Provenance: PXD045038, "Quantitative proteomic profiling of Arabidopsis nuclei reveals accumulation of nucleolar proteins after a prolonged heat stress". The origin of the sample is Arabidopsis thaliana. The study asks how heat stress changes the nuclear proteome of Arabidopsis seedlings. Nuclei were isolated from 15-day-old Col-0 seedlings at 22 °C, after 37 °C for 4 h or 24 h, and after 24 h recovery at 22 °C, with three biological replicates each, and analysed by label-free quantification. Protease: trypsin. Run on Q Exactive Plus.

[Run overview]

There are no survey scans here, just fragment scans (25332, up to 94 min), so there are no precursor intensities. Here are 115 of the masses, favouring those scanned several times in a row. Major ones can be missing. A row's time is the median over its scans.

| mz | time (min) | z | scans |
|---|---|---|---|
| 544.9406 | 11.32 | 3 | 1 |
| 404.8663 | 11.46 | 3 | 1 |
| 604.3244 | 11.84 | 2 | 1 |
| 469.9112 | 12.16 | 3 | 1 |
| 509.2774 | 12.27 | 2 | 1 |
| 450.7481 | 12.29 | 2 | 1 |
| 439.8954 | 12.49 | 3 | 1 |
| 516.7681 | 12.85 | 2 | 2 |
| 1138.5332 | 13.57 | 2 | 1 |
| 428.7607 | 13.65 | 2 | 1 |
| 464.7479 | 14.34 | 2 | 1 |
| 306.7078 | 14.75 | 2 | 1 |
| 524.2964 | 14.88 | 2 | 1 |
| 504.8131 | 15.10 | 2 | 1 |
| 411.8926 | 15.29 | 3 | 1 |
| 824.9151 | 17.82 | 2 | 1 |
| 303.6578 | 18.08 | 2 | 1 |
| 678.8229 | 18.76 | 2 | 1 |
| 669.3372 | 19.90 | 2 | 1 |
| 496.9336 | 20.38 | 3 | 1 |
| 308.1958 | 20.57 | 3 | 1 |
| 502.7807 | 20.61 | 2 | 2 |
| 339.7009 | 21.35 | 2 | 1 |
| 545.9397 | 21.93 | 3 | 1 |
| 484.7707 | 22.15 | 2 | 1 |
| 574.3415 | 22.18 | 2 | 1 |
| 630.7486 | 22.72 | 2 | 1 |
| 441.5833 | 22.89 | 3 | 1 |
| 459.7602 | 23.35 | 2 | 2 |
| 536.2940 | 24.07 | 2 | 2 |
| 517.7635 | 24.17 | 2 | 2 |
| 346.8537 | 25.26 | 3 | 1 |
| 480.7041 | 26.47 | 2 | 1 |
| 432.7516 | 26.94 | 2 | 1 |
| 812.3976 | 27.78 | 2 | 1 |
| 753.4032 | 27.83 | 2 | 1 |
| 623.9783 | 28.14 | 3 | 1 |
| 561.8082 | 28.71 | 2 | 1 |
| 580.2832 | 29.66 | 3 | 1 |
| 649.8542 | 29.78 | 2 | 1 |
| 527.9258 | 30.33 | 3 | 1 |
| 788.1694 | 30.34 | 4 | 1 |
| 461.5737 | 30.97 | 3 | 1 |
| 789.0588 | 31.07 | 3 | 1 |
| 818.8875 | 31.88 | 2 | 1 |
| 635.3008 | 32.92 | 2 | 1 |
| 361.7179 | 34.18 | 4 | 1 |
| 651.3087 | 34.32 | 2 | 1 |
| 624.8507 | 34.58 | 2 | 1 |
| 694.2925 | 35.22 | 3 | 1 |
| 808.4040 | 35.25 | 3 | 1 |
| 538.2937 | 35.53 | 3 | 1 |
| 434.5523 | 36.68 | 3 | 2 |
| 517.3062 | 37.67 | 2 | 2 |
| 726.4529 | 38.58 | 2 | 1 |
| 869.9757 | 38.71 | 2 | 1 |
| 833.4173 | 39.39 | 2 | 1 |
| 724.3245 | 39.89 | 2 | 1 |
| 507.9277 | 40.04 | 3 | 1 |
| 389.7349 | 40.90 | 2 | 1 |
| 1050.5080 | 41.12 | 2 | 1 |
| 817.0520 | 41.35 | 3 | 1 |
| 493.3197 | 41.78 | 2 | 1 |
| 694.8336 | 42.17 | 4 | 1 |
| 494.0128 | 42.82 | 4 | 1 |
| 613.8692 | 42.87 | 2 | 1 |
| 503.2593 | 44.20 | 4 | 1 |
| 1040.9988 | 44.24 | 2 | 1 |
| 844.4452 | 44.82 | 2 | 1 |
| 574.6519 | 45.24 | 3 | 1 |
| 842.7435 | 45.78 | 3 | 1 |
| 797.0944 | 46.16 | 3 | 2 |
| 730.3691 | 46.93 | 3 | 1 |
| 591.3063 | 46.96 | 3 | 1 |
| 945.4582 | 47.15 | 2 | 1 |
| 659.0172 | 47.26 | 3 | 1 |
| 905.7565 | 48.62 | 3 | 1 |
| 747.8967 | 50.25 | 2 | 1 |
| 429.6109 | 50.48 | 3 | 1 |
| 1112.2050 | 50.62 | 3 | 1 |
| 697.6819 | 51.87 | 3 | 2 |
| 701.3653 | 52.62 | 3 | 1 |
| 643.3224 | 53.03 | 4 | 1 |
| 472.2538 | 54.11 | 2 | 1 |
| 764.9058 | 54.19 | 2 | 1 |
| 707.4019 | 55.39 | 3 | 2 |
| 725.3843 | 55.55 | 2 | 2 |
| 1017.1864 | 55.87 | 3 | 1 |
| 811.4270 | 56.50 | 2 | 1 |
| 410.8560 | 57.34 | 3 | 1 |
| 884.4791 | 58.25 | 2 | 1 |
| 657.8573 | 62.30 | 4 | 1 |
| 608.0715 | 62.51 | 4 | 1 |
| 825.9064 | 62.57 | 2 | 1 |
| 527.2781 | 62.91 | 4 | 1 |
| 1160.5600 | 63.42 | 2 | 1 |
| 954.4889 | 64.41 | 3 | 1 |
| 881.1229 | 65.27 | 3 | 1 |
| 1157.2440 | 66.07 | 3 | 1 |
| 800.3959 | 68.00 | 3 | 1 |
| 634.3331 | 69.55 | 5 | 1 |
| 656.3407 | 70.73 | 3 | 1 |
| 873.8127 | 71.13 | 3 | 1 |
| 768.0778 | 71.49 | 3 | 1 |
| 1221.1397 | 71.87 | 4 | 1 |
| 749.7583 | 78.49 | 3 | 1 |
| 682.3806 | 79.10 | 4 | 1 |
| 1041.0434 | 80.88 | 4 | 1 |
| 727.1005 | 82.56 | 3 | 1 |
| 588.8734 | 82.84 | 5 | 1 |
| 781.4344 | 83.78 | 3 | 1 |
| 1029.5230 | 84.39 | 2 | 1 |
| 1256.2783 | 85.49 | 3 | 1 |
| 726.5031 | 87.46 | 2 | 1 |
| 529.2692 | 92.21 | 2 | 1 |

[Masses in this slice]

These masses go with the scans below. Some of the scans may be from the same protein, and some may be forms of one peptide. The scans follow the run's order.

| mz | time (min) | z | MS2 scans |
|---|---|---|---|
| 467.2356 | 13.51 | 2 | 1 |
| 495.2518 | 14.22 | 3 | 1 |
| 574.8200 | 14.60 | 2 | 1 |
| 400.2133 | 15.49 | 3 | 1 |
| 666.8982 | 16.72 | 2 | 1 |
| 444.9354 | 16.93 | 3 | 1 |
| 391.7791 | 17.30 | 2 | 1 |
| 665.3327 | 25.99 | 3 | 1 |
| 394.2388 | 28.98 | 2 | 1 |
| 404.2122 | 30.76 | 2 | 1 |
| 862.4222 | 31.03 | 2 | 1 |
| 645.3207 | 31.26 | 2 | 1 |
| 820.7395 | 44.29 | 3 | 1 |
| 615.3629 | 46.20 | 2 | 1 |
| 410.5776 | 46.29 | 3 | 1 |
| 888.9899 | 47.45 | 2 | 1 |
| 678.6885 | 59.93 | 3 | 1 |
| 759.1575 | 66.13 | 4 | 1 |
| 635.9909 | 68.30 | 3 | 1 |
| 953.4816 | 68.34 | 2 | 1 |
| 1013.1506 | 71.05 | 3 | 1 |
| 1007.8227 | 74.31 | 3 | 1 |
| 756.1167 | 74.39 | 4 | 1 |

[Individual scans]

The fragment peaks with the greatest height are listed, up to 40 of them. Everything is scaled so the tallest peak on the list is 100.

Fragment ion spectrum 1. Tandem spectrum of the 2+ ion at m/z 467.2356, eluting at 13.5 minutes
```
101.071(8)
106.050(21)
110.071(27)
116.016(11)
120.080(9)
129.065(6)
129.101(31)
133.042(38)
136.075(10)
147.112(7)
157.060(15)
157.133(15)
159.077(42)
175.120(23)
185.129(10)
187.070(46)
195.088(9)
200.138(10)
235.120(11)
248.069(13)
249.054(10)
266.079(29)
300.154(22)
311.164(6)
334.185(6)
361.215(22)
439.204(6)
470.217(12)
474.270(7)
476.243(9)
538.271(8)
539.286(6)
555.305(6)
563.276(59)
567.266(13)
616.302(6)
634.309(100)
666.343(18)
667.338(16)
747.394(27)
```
Top candidate: DALASDSVR
P(correct): 99%
Annotated peaks:
175.120: y_1
361.215: y_3
476.243: y_4
563.276: y_5
634.309: y_6
747.394: y_7
187.070: b_2
300.154: b_3
616.302: y_6-H2O
159.077: a_2
157.133: internal-AL-CO
185.129: internal-AL

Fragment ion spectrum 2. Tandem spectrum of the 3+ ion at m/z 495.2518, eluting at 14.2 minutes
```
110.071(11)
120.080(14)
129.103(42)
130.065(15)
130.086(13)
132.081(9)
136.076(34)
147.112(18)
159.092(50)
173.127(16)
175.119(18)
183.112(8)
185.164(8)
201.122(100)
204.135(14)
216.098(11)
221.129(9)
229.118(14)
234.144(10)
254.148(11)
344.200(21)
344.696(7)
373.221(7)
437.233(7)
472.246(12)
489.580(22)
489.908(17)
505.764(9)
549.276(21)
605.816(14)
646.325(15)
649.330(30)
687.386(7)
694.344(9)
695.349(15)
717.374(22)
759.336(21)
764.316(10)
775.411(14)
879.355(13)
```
Top candidate: WSLSHADGTRPTR
P(correct): 99%
Annotated peaks:
175.119: y_1
373.221: y_3
687.386: y_6
344.200: y_6++
437.233: y_8++
505.764: y_9++
549.276: y_10++
605.816: y_11++
649.330: y_12++
646.325: b_12-H2O++
489.580: parent-NH3+++
110.071: H immonium
159.092: W immonium

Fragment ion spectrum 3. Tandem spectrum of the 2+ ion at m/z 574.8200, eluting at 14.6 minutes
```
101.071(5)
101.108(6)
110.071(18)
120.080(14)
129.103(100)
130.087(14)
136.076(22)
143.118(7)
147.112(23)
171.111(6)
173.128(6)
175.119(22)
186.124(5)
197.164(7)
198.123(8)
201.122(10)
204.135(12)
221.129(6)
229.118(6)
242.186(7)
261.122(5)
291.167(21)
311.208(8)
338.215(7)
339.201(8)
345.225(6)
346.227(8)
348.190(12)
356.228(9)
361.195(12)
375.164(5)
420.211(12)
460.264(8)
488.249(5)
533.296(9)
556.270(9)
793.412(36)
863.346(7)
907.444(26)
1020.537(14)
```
Top candidate: KLNPYIESGK
P(correct): 99%
Annotated peaks:
147.112: y_1
204.135: y_2
291.167: y_3
420.211: y_4
533.296: y_5
793.412: y_7
907.444: y_8
1020.537: y_9
242.186: b_2
356.228: b_3
129.103: y_1-H2O
130.087: y_1-NH3
186.124: y_2-H2O
338.215: b_3-H2O
339.201: b_3-NH3
101.108: a_1
261.122: internal-PY
375.164: internal-NPY
488.249: internal-LNPY
136.076: Y immonium

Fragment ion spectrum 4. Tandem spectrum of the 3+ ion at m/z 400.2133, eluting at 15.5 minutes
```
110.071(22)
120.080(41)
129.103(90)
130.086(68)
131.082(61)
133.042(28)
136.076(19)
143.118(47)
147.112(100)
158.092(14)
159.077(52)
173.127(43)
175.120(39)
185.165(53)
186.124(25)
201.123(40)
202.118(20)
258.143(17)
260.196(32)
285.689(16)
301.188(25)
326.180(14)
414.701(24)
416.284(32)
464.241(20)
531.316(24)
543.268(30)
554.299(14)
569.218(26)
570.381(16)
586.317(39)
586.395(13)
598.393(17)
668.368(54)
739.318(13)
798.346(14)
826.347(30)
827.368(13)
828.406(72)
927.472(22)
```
Top candidate: ISAVC(+57.02)HDGVLK
P(correct): 99%
Annotated peaks:
147.112: y_1
260.196: y_2
416.284: y_4
531.316: y_5
668.368: y_6
828.406: y_7
414.701: y_7++
927.472: y_8
464.241: y_8++
543.268: y_10++
201.123: b_2
129.103: y_1-H2O
130.086: y_1-NH3
326.180: y_6-NH3++
173.127: a_2
131.082: internal-SA-CO
159.077: internal-SA
258.143: internal-SAV
110.071: H immonium
133.042: C(cam) immonium

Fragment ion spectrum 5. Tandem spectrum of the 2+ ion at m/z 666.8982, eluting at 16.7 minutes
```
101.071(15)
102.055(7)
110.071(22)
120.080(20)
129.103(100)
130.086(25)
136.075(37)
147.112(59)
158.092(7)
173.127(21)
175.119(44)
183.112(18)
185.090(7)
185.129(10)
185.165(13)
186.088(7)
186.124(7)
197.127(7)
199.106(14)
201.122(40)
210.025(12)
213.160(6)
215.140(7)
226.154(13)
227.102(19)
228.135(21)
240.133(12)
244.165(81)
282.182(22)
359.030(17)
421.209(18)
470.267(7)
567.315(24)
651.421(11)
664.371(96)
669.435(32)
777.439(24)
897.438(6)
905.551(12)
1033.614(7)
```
Top candidate: VTVQKLPPPEPK
P(correct): 99%
Annotated peaks:
147.112: y_1
244.165: y_2
470.267: y_4
567.315: y_5
664.371: y_6
777.439: y_7
905.551: y_8
1033.614: y_9
201.122: b_2
669.435: b_6
129.103: y_1-H2O
130.086: y_1-NH3
226.154: y_2-H2O
183.112: b_2-H2O
282.182: b_3-H2O
651.421: b_6-H2O
173.127: a_2
227.102: internal-PE
228.135: internal-VQ
421.209: internal-PPPE
101.071: Q immonium
102.055: E immonium

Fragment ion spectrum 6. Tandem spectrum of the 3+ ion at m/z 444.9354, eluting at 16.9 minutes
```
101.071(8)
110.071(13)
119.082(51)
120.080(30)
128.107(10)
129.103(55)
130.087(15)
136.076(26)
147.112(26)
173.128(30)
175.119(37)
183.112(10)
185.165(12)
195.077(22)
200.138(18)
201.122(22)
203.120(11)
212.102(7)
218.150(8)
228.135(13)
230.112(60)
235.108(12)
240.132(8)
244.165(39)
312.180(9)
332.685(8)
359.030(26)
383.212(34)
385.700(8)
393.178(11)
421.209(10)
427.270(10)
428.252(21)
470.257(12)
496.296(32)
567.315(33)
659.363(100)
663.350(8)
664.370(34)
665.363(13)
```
The same neutral mass as scan 5, at another charge and at about the same time. Recurring here: that scan's b_2, y_1, y_2, y_4, y_5 and y_6.
Top candidate: VTVQKLPPPEPK
P(correct): 99%
Annotated peaks:
147.112: y_1
244.165: y_2
470.257: y_4
567.315: y_5
664.370: y_6
332.685: y_6++
201.122: b_2
428.252: b_4
129.103: y_1-H2O
130.087: y_1-NH3
183.112: b_2-H2O
173.128: a_2
421.209: internal-PPPE
101.071: Q immonium

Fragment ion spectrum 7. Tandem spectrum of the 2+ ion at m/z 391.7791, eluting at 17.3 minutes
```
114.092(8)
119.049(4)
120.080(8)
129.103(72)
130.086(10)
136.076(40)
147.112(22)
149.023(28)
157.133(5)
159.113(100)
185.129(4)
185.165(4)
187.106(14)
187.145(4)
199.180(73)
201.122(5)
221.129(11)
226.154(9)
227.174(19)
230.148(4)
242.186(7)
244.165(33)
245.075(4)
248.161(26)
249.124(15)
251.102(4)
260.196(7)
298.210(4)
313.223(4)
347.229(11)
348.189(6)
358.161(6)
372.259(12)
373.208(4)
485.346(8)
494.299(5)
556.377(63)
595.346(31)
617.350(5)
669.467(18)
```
Top candidate: LLALKPK
P(correct): 99%
Annotated peaks:
147.112: y_1
244.165: y_2
372.259: y_3
485.346: y_4
556.377: y_5
669.467: y_6
227.174: b_2
298.210: b_3
129.103: y_1-H2O
130.086: y_1-NH3
226.154: y_2-H2O
199.180: a_2
313.223: internal-ALK

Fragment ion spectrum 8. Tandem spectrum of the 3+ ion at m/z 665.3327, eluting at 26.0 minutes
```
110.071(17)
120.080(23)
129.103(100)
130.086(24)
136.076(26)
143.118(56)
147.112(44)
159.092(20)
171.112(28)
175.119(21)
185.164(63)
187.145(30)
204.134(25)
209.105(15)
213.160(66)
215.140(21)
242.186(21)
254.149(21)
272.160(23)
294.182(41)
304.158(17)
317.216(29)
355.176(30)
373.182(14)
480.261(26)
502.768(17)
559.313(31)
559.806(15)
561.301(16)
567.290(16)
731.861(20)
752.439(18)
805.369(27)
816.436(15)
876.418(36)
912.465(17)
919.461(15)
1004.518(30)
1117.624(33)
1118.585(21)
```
Top candidate: GITLM(+15.99)SQEDLETVKEER
P(correct): 99%
Annotated peaks:
175.119: y_1
304.158: y_2
561.301: y_4
1118.585: y_9
731.861: y_12++
805.369: y_13++
171.112: b_2
272.160: b_3
876.418: b_8
254.149: b_3-H2O
143.118: a_2

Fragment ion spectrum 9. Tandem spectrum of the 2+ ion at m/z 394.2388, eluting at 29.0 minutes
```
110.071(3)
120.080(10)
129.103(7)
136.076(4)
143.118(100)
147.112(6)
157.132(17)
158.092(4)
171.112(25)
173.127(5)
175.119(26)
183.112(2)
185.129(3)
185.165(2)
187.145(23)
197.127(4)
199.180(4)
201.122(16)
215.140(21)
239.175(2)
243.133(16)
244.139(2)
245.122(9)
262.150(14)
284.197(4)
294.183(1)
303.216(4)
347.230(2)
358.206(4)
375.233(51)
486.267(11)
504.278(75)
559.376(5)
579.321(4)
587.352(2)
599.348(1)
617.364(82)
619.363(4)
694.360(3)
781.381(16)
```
Top candidate: GLLELSR
P(correct): 98%
Annotated peaks:
175.119: y_1
262.150: y_2
375.233: y_3
504.278: y_4
617.364: y_5
171.112: b_2
284.197: b_3
158.092: y_1-NH3
244.139: y_2-H2O
245.122: y_2-NH3
358.206: y_3-NH3
486.267: y_4-H2O
599.348: y_5-H2O
143.118: a_2
173.127: internal-LS-CO
183.112: internal-LS-H2O
201.122: internal-LS
215.140: internal-LE-CO
243.133: internal-LE

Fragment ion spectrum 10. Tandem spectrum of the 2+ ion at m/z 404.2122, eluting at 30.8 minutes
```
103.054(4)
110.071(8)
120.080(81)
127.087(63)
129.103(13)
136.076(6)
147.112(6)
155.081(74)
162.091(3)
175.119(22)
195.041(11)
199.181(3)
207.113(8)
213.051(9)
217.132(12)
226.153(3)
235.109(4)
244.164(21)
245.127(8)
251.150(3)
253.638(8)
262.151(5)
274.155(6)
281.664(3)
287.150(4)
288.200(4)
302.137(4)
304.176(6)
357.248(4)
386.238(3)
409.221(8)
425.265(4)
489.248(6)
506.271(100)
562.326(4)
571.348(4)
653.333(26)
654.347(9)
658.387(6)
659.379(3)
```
Top candidate: GPFPFSR
P(correct): 99%
Annotated peaks:
175.119: y_1
262.151: y_2
409.221: y_3
506.271: y_4
253.638: y_4++
653.333: y_5
155.081: b_2
245.127: y_2-NH3
489.248: y_4-NH3
127.087: a_2
274.155: a_3
207.113: internal-FS-CO
235.109: internal-FS
120.080: F immonium

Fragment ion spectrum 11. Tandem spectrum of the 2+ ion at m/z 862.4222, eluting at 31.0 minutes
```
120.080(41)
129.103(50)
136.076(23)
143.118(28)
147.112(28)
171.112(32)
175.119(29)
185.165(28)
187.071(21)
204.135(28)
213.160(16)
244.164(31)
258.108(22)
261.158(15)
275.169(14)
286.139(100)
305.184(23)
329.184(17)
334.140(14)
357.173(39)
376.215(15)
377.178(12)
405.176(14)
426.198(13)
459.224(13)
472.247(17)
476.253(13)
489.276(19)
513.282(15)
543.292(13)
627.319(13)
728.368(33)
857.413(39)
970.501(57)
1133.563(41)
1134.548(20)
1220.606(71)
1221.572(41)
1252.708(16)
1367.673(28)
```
Top candidate: VADAFSYLETNHATGK
P(correct): 99%
Annotated peaks:
147.112: y_1
204.135: y_2
305.184: y_3
376.215: y_4
513.282: y_5
627.319: y_6
728.368: y_7
857.413: y_8
970.501: y_9
1133.563: y_10
1220.606: y_11
1367.673: y_12
171.112: b_2
286.139: b_3
357.173: b_4
129.103: y_1-H2O
143.118: a_2
329.184: a_4
187.071: internal-AD
258.108: internal-ADA
334.140: internal-DAF
405.176: internal-ADAF
120.080: F immonium
136.076: Y immonium

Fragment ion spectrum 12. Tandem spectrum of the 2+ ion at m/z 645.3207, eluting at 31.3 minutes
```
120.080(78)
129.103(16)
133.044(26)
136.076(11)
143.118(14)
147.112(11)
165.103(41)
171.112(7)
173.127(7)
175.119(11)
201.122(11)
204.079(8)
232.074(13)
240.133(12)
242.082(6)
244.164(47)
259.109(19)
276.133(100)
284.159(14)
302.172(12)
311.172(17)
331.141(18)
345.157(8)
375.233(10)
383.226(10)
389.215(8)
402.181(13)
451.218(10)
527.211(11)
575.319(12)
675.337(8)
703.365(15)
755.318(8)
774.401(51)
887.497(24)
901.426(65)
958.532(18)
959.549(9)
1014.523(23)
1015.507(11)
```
Top candidate: FQLPENADLDK
P(correct): 85%
Runners-up: FQLPDNADLEK, probability 5%
More than one peptide fits the precursor and some of the fragments.
Annotated peaks, taking the likeliest candidate:
147.112: y_1
675.337: y_6
901.426: y_8
451.218: y_8++
1014.523: y_9
276.133: b_2
389.215: b_3
129.103: y_1-H2O
259.109: b_2-NH3
527.211: internal-PENAD
120.080: F immonium
Likely co-fragmented peptide: GLC(+57.02)AIAQAESLR, 2+, precursor 644.84. Ions: b_2 171.112, y_1 175.119, b_3 331.141, y_3 375.233, b_4 402.181, y_5 575.319, y_8 887.497, y_9 958.532

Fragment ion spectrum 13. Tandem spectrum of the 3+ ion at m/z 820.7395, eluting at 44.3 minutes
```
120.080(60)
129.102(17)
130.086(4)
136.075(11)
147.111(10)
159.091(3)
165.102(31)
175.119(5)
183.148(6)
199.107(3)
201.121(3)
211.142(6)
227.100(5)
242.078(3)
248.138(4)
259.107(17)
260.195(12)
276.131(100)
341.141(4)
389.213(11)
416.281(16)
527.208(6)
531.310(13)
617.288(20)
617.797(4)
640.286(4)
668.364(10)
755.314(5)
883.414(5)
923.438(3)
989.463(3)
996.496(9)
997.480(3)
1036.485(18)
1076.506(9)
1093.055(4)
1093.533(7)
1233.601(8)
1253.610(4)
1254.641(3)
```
Top candidate: FQLPENADLDKISAVC(+47.98)HDGVLK
P(correct): 40%
Annotated peaks:
147.111: y_1
260.195: y_2
416.281: y_4
531.310: y_5
668.364: y_6
989.463: y_9
1076.506: y_10
923.438: y_17++
1036.485: y_19++
276.131: b_2
389.213: b_3
129.102: y_1-H2O
130.086: y_1-NH3
259.107: b_2-NH3
1253.610: b_11-H2O
248.138: a_2
183.148: internal-LP-CO
199.107: internal-PE-CO
201.121: internal-IS
211.142: internal-LP
227.100: internal-PE
341.141: internal-PEN
527.208: internal-PENAD
640.286: internal-PENADL
120.080: F immonium

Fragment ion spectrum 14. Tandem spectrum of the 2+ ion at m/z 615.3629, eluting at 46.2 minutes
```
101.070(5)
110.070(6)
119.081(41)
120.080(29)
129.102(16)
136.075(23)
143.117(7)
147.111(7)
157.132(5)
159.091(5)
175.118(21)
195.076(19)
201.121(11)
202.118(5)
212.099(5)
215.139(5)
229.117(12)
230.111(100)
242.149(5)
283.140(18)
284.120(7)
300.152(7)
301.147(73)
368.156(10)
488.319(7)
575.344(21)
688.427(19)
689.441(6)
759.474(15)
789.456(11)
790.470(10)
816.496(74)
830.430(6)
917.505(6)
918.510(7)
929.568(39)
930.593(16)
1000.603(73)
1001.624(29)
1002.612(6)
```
Top candidate: TQALGAISSLIR
P(correct): 99%
Annotated peaks:
175.118: y_1
488.319: y_4
575.344: y_5
688.427: y_6
929.568: y_9
1000.603: y_10
230.111: b_2
301.147: b_3
212.099: b_2-H2O
283.140: b_3-H2O
284.120: b_3-NH3
202.118: a_2
201.121: internal-IS
242.149: internal-ALG
101.070: Q immonium

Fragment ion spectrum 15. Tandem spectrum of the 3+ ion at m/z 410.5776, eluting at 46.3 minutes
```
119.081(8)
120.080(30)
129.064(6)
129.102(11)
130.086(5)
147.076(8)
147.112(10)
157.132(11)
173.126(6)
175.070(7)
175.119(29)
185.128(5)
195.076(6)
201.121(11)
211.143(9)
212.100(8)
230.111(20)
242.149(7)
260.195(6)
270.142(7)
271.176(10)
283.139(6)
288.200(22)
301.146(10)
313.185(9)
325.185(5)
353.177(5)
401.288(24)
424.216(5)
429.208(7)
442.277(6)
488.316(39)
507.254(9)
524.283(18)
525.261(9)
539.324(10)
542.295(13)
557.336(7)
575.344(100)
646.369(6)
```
Same neutral mass as scan 14, at another charge and at about the same time. Recurring here: scan 14's b_2, b_3, y_1, y_4 and y_5.
Top candidate: TQALGAISSLIR
P(correct): 99%
Annotated peaks:
175.119: y_1
288.200: y_2
401.288: y_3
488.316: y_4
575.344: y_5
230.111: b_2
301.146: b_3
542.295: b_6
271.176: y_2-NH3
557.336: y_5-H2O
212.100: b_2-H2O
283.139: b_3-H2O
524.283: b_6-H2O
525.261: b_6-NH3
129.064: internal-GA
147.076: internal-SS-CO
157.132: internal-AL-CO
173.126: internal-IS-CO
175.070: internal-SS
185.128: internal-AL
201.121: internal-IS
242.149: internal-ALG
313.185: internal-QAL

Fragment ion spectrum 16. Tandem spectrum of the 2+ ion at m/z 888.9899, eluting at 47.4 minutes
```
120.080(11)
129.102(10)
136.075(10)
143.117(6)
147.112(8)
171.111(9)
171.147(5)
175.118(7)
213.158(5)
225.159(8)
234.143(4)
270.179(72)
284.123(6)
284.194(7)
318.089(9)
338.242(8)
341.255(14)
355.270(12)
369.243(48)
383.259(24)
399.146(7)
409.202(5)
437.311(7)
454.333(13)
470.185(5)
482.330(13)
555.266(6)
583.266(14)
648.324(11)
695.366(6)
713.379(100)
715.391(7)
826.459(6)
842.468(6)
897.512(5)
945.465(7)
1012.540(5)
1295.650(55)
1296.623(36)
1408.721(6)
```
Top candidate: GLVVLPGEDALPPDVASK
P(correct): 99%
Annotated peaks:
147.112: y_1
234.143: y_2
713.379: y_7
826.459: y_8
1295.650: y_13
648.324: y_13++
1408.721: y_14
171.111: b_2
270.179: b_3
369.243: b_4
482.330: b_5
129.102: y_1-H2O
695.366: y_7-H2O
143.117: a_2
341.255: a_4
454.333: a_5
213.158: internal-LV
284.123: internal-PGE
399.146: internal-PGED
409.202: internal-PPDV
470.185: internal-PGEDA
583.266: internal-PGEDAL

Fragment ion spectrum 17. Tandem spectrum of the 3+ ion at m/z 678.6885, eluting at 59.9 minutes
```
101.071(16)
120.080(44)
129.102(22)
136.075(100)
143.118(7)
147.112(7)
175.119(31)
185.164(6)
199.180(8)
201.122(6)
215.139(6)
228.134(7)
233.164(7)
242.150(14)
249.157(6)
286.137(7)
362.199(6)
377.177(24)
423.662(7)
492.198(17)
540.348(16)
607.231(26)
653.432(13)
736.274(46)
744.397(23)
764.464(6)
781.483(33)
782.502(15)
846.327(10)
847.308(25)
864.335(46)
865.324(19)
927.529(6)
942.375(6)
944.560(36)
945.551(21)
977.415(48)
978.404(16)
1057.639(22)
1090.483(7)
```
Top candidate: KALNLLQYLLQEDDSDR
P(correct): 99%
Annotated peaks:
175.119: y_1
377.177: y_3
492.198: y_4
607.231: y_5
736.274: y_6
864.335: y_7
977.415: y_8
540.348: b_5
653.432: b_6
781.483: b_7
944.560: b_8
1057.639: b_9
846.327: y_7-H2O
847.308: y_7-NH3
423.662: y_7-H2O++
764.464: b_7-NH3
927.529: b_8-NH3
228.134: internal-LN
242.150: internal-LQ
101.071: Q immonium
136.075: Y immonium

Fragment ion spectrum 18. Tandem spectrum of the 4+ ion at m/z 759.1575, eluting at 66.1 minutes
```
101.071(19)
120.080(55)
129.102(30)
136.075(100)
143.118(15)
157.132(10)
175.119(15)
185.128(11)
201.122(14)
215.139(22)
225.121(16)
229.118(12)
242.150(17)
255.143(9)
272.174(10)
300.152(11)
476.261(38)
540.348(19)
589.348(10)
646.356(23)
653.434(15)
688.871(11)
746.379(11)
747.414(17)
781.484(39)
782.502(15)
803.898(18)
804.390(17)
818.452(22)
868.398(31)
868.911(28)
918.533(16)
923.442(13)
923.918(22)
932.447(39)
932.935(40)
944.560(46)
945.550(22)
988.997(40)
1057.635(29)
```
Against scan 17, the neutral mass is about 999.56 Da heavier. Recurring here: that scan's b_5, b_6, b_7, b_8, b_9 and y_1.
Top candidate: KALNLLQYLLQEDDSDRSIATGLGFPR
P(correct): 99%
Annotated peaks:
175.119: y_1
272.174: y_2
476.261: y_4
589.348: y_5
646.356: y_6
747.414: y_7
818.452: y_8
688.871: y_13++
746.379: y_14++
803.898: y_15++
932.447: y_17++
988.997: y_18++
540.348: b_5
653.434: b_6
781.484: b_7
944.560: b_8
1057.635: b_9
255.143: y_2-NH3
923.442: y_17-H2O++
923.918: y_17-NH3++
157.132: internal-AL-CO
185.128: internal-AL
201.122: internal-SI
242.150: internal-LQ
101.071: Q immonium
120.080: F immonium
136.075: Y immonium

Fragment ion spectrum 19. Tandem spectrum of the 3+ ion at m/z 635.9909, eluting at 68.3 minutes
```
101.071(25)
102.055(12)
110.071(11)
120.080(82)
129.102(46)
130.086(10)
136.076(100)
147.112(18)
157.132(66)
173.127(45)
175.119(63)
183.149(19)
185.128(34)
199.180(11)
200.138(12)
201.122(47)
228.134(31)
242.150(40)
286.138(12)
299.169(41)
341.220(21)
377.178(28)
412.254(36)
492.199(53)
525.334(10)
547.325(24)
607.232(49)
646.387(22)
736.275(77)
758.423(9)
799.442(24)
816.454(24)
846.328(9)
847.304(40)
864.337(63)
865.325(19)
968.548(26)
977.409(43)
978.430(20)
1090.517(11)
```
Against scan 17, the neutral mass is about 128.09 Da lighter. Shared peaks include that scan's y_1, y_3, y_4, y_5, y_6, y_7 and y_8. Shifted by that mass: that scan's b_5 to 412.254 (b_4 here), b_6 to 525.334 (b_5 here), b_8 to 816.454 (b_7 here).
Top candidate: ALNLLQYLLQEDDSDR
P(correct): 99%
Annotated peaks:
175.119: y_1
377.178: y_3
492.199: y_4
607.232: y_5
736.275: y_6
864.337: y_7
977.409: y_8
1090.517: y_9
185.128: b_2
299.169: b_3
412.254: b_4
525.334: b_5
816.454: b_7
846.328: y_7-H2O
847.304: y_7-NH3
799.442: b_7-NH3
157.132: a_2
200.138: internal-LN-CO
228.134: internal-LN
242.150: internal-LQ
341.220: internal-LNL
101.071: Q immonium
102.055: E immonium
136.076: Y immonium

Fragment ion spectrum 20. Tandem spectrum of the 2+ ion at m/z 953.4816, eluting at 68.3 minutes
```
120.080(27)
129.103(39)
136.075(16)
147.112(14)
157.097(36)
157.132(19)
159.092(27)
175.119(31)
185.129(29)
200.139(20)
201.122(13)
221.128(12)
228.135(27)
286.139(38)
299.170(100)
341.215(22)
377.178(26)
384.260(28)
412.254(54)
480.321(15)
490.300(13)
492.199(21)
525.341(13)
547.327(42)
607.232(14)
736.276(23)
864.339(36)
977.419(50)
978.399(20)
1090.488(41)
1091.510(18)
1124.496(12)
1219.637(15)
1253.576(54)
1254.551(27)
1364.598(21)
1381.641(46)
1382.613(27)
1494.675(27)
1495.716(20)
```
The same neutral mass as scan 19, at another charge and at about the same time. Recurring here: that scan's b_5, y_1, y_3, y_4, y_5, y_6, y_7 and y_8.
Top candidate: ALNLLQYLLQEDDSDR
P(correct): 99%
Annotated peaks:
175.119: y_1
377.178: y_3
492.199: y_4
607.232: y_5
736.276: y_6
864.339: y_7
977.419: y_8
1090.488: y_9
1253.576: y_10
1381.641: y_11
185.129: b_2
299.170: b_3
412.254: b_4
525.341: b_5
1364.598: y_11-NH3
157.132: a_2
384.260: a_4
200.139: internal-LN-CO
228.135: internal-LN
136.075: Y immonium

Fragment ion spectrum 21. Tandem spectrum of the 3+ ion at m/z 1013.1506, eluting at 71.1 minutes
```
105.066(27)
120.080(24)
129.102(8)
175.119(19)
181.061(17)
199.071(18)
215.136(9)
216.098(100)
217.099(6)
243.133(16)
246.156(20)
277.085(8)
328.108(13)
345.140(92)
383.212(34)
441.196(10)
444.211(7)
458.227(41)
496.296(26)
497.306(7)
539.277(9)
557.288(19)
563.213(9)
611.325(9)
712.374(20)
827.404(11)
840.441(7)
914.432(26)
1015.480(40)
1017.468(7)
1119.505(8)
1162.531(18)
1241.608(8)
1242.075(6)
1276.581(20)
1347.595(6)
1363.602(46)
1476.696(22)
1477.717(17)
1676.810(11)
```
Top candidate: SQELVM(+15.99)ETNALESLLSNFTSDTDIHAR
P(correct): 99%
Annotated peaks:
175.119: y_1
246.156: y_2
383.212: y_3
496.296: y_4
611.325: y_5
712.374: y_6
827.404: y_7
914.432: y_8
1015.480: y_9
1162.531: y_10
1276.581: y_11
1363.602: y_12
1476.696: y_13
1676.810: y_15
216.098: b_2
345.140: b_3
458.227: b_4
557.288: b_5
1119.505: b_10
199.071: b_2-NH3
328.108: b_3-NH3
441.196: b_4-NH3
539.277: b_5-H2O
243.133: internal-EL
277.085: internal-M(+15.99)E
120.080: F immonium
217.099: b_2 iso1

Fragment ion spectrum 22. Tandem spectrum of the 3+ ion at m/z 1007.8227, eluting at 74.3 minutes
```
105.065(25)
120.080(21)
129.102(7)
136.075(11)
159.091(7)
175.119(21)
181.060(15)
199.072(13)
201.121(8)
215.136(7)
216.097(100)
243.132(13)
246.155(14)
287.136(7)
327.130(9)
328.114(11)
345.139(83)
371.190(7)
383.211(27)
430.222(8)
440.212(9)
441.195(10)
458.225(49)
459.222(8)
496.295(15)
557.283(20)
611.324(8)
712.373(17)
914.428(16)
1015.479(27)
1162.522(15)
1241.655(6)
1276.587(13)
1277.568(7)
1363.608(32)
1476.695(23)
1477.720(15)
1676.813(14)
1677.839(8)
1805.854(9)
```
Compared with scan 21, the neutral mass is about 15.98 Da lighter. The peaks in common include that scan's y_5, y_6, y_8, y_9, y_11, y_12, y_13 and y_15.
Top candidate: SQELVMETNALESLLSNFTSDTDIHAR
P(correct): 99%
Annotated peaks:
175.119: y_1
246.155: y_2
383.211: y_3
496.295: y_4
611.324: y_5
712.373: y_6
914.428: y_8
1015.479: y_9
1276.587: y_11
1363.608: y_12
1476.695: y_13
1676.813: y_15
1805.854: y_16
216.097: b_2
345.139: b_3
458.225: b_4
557.283: b_5
199.072: b_2-NH3
327.130: b_3-H2O
328.114: b_3-NH3
440.212: b_4-H2O
441.195: b_4-NH3
201.121: internal-SL
215.136: internal-EL-CO
243.132: internal-EL
287.136: internal-TNA
371.190: internal-QEL
120.080: F immonium

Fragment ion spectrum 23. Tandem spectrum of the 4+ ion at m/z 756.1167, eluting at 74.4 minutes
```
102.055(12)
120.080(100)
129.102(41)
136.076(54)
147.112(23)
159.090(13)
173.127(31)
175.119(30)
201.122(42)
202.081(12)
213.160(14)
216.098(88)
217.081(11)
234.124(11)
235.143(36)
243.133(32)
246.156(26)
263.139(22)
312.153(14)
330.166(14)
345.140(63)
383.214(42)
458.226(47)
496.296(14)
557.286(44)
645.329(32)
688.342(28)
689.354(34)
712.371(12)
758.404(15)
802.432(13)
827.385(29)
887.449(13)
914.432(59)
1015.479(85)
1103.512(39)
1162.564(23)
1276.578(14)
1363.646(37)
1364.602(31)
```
Same neutral mass as scan 22, in a different charge state and at about the same time. The peaks in common include that scan's y_1, y_2, y_3, y_4, y_6, y_8, y_9 and y_11.
Top candidate: SQELVMETNALESLLSNFTSDTDIHAR
P(correct): 99%
Annotated peaks:
175.119: y_1
246.156: y_2
383.214: y_3
496.296: y_4
712.371: y_6
827.385: y_7
914.432: y_8
1015.479: y_9
1162.564: y_10
1276.578: y_11
1363.646: y_12
216.098: b_2
345.140: b_3
458.226: b_4
557.286: b_5
688.342: b_6
1103.512: b_10
173.127: internal-SL-CO
201.122: internal-SL
202.081: internal-SN
213.160: internal-LV
217.081: internal-ES
243.133: internal-EL
312.153: internal-LES-H2O
330.166: internal-LES
102.055: E immonium
120.080: F immonium

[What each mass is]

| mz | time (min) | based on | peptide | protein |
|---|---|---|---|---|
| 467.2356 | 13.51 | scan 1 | DALASDSVR | F3L24.22 |
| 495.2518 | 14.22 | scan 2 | WSLSHADGTRPTR | F3L24.22 |
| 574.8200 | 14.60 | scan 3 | KLNPYIESGK | AOR |
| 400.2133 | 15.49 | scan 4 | ISAVC(+57.02)HDGVLK | HSP17.6 |
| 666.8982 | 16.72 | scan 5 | VTVQKLPPPEPK | HSP17.6 |
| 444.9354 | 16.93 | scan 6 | VTVQKLPPPEPK | HSP17.6 |
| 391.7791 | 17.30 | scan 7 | LLALKPK | AOR |
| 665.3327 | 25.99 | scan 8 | GITLM(+15.99)SQEDLETVKEER | F3L24.22 |
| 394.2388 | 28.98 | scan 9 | GLLELSR | F3L24.22 |
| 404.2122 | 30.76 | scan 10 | GPFPFSR | AOR |
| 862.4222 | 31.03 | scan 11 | VADAFSYLETNHATGK | AOR |
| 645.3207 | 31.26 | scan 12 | FQLPENADLDK | HSP17.6 |
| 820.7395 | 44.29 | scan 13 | FQLPENADLDKISAVC(+47.98)HDGVLK (only a guess) | HSP17.6, if the peptide is right |
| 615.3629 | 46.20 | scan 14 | TQALGAISSLIR | F3L24.22 |
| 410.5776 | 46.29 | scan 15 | TQALGAISSLIR | F3L24.22 |
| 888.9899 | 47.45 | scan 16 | GLVVLPGEDALPPDVASK | F3L24.22 |
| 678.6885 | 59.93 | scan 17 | KALNLLQYLLQEDDSDR | F3L24.22 |
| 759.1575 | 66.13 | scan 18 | KALNLLQYLLQEDDSDRSIATGLGFPR | F3L24.22 |
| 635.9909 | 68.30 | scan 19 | ALNLLQYLLQEDDSDR | F3L24.22 |
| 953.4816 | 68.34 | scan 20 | ALNLLQYLLQEDDSDR | F3L24.22 |
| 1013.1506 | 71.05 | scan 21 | SQELVM(+15.99)ETNALESLLSNFTSDTDIHAR | F3L24.22 |
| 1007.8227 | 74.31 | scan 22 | SQELVMETNALESLLSNFTSDTDIHAR | F3L24.22 |
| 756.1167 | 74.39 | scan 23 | SQELVMETNALESLLSNFTSDTDIHAR | F3L24.22 |

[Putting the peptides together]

- Scans 1, 2, 8, 9, 14, 15, 16, 17, 18, 19, 20, 21, 22 and 23: 10 peptides of F3L24.22 protein (F3L24.22, Q9SR28). These scans cover residues 14-26, 157-195, 215-223, 227-253, 273-279, 305-321 and 342-359 of its 387 residues.
- Scans 3, 7, 10 and 11: 4 peptides of NADPH-dependent alkenal/one oxidoreductase, chloroplastic (AOR, Q9ZUC1). These scans cover residues 192-198, 339-348 and 357-379 of its 386 residues.
- Scans 4, 5, 6 and 12: 3 peptides of 17.6 kDa class II heat shock protein (HSP17.6, P29830). These scans cover residues 112-145 of its 155 residues. Scan 13 may belong here too.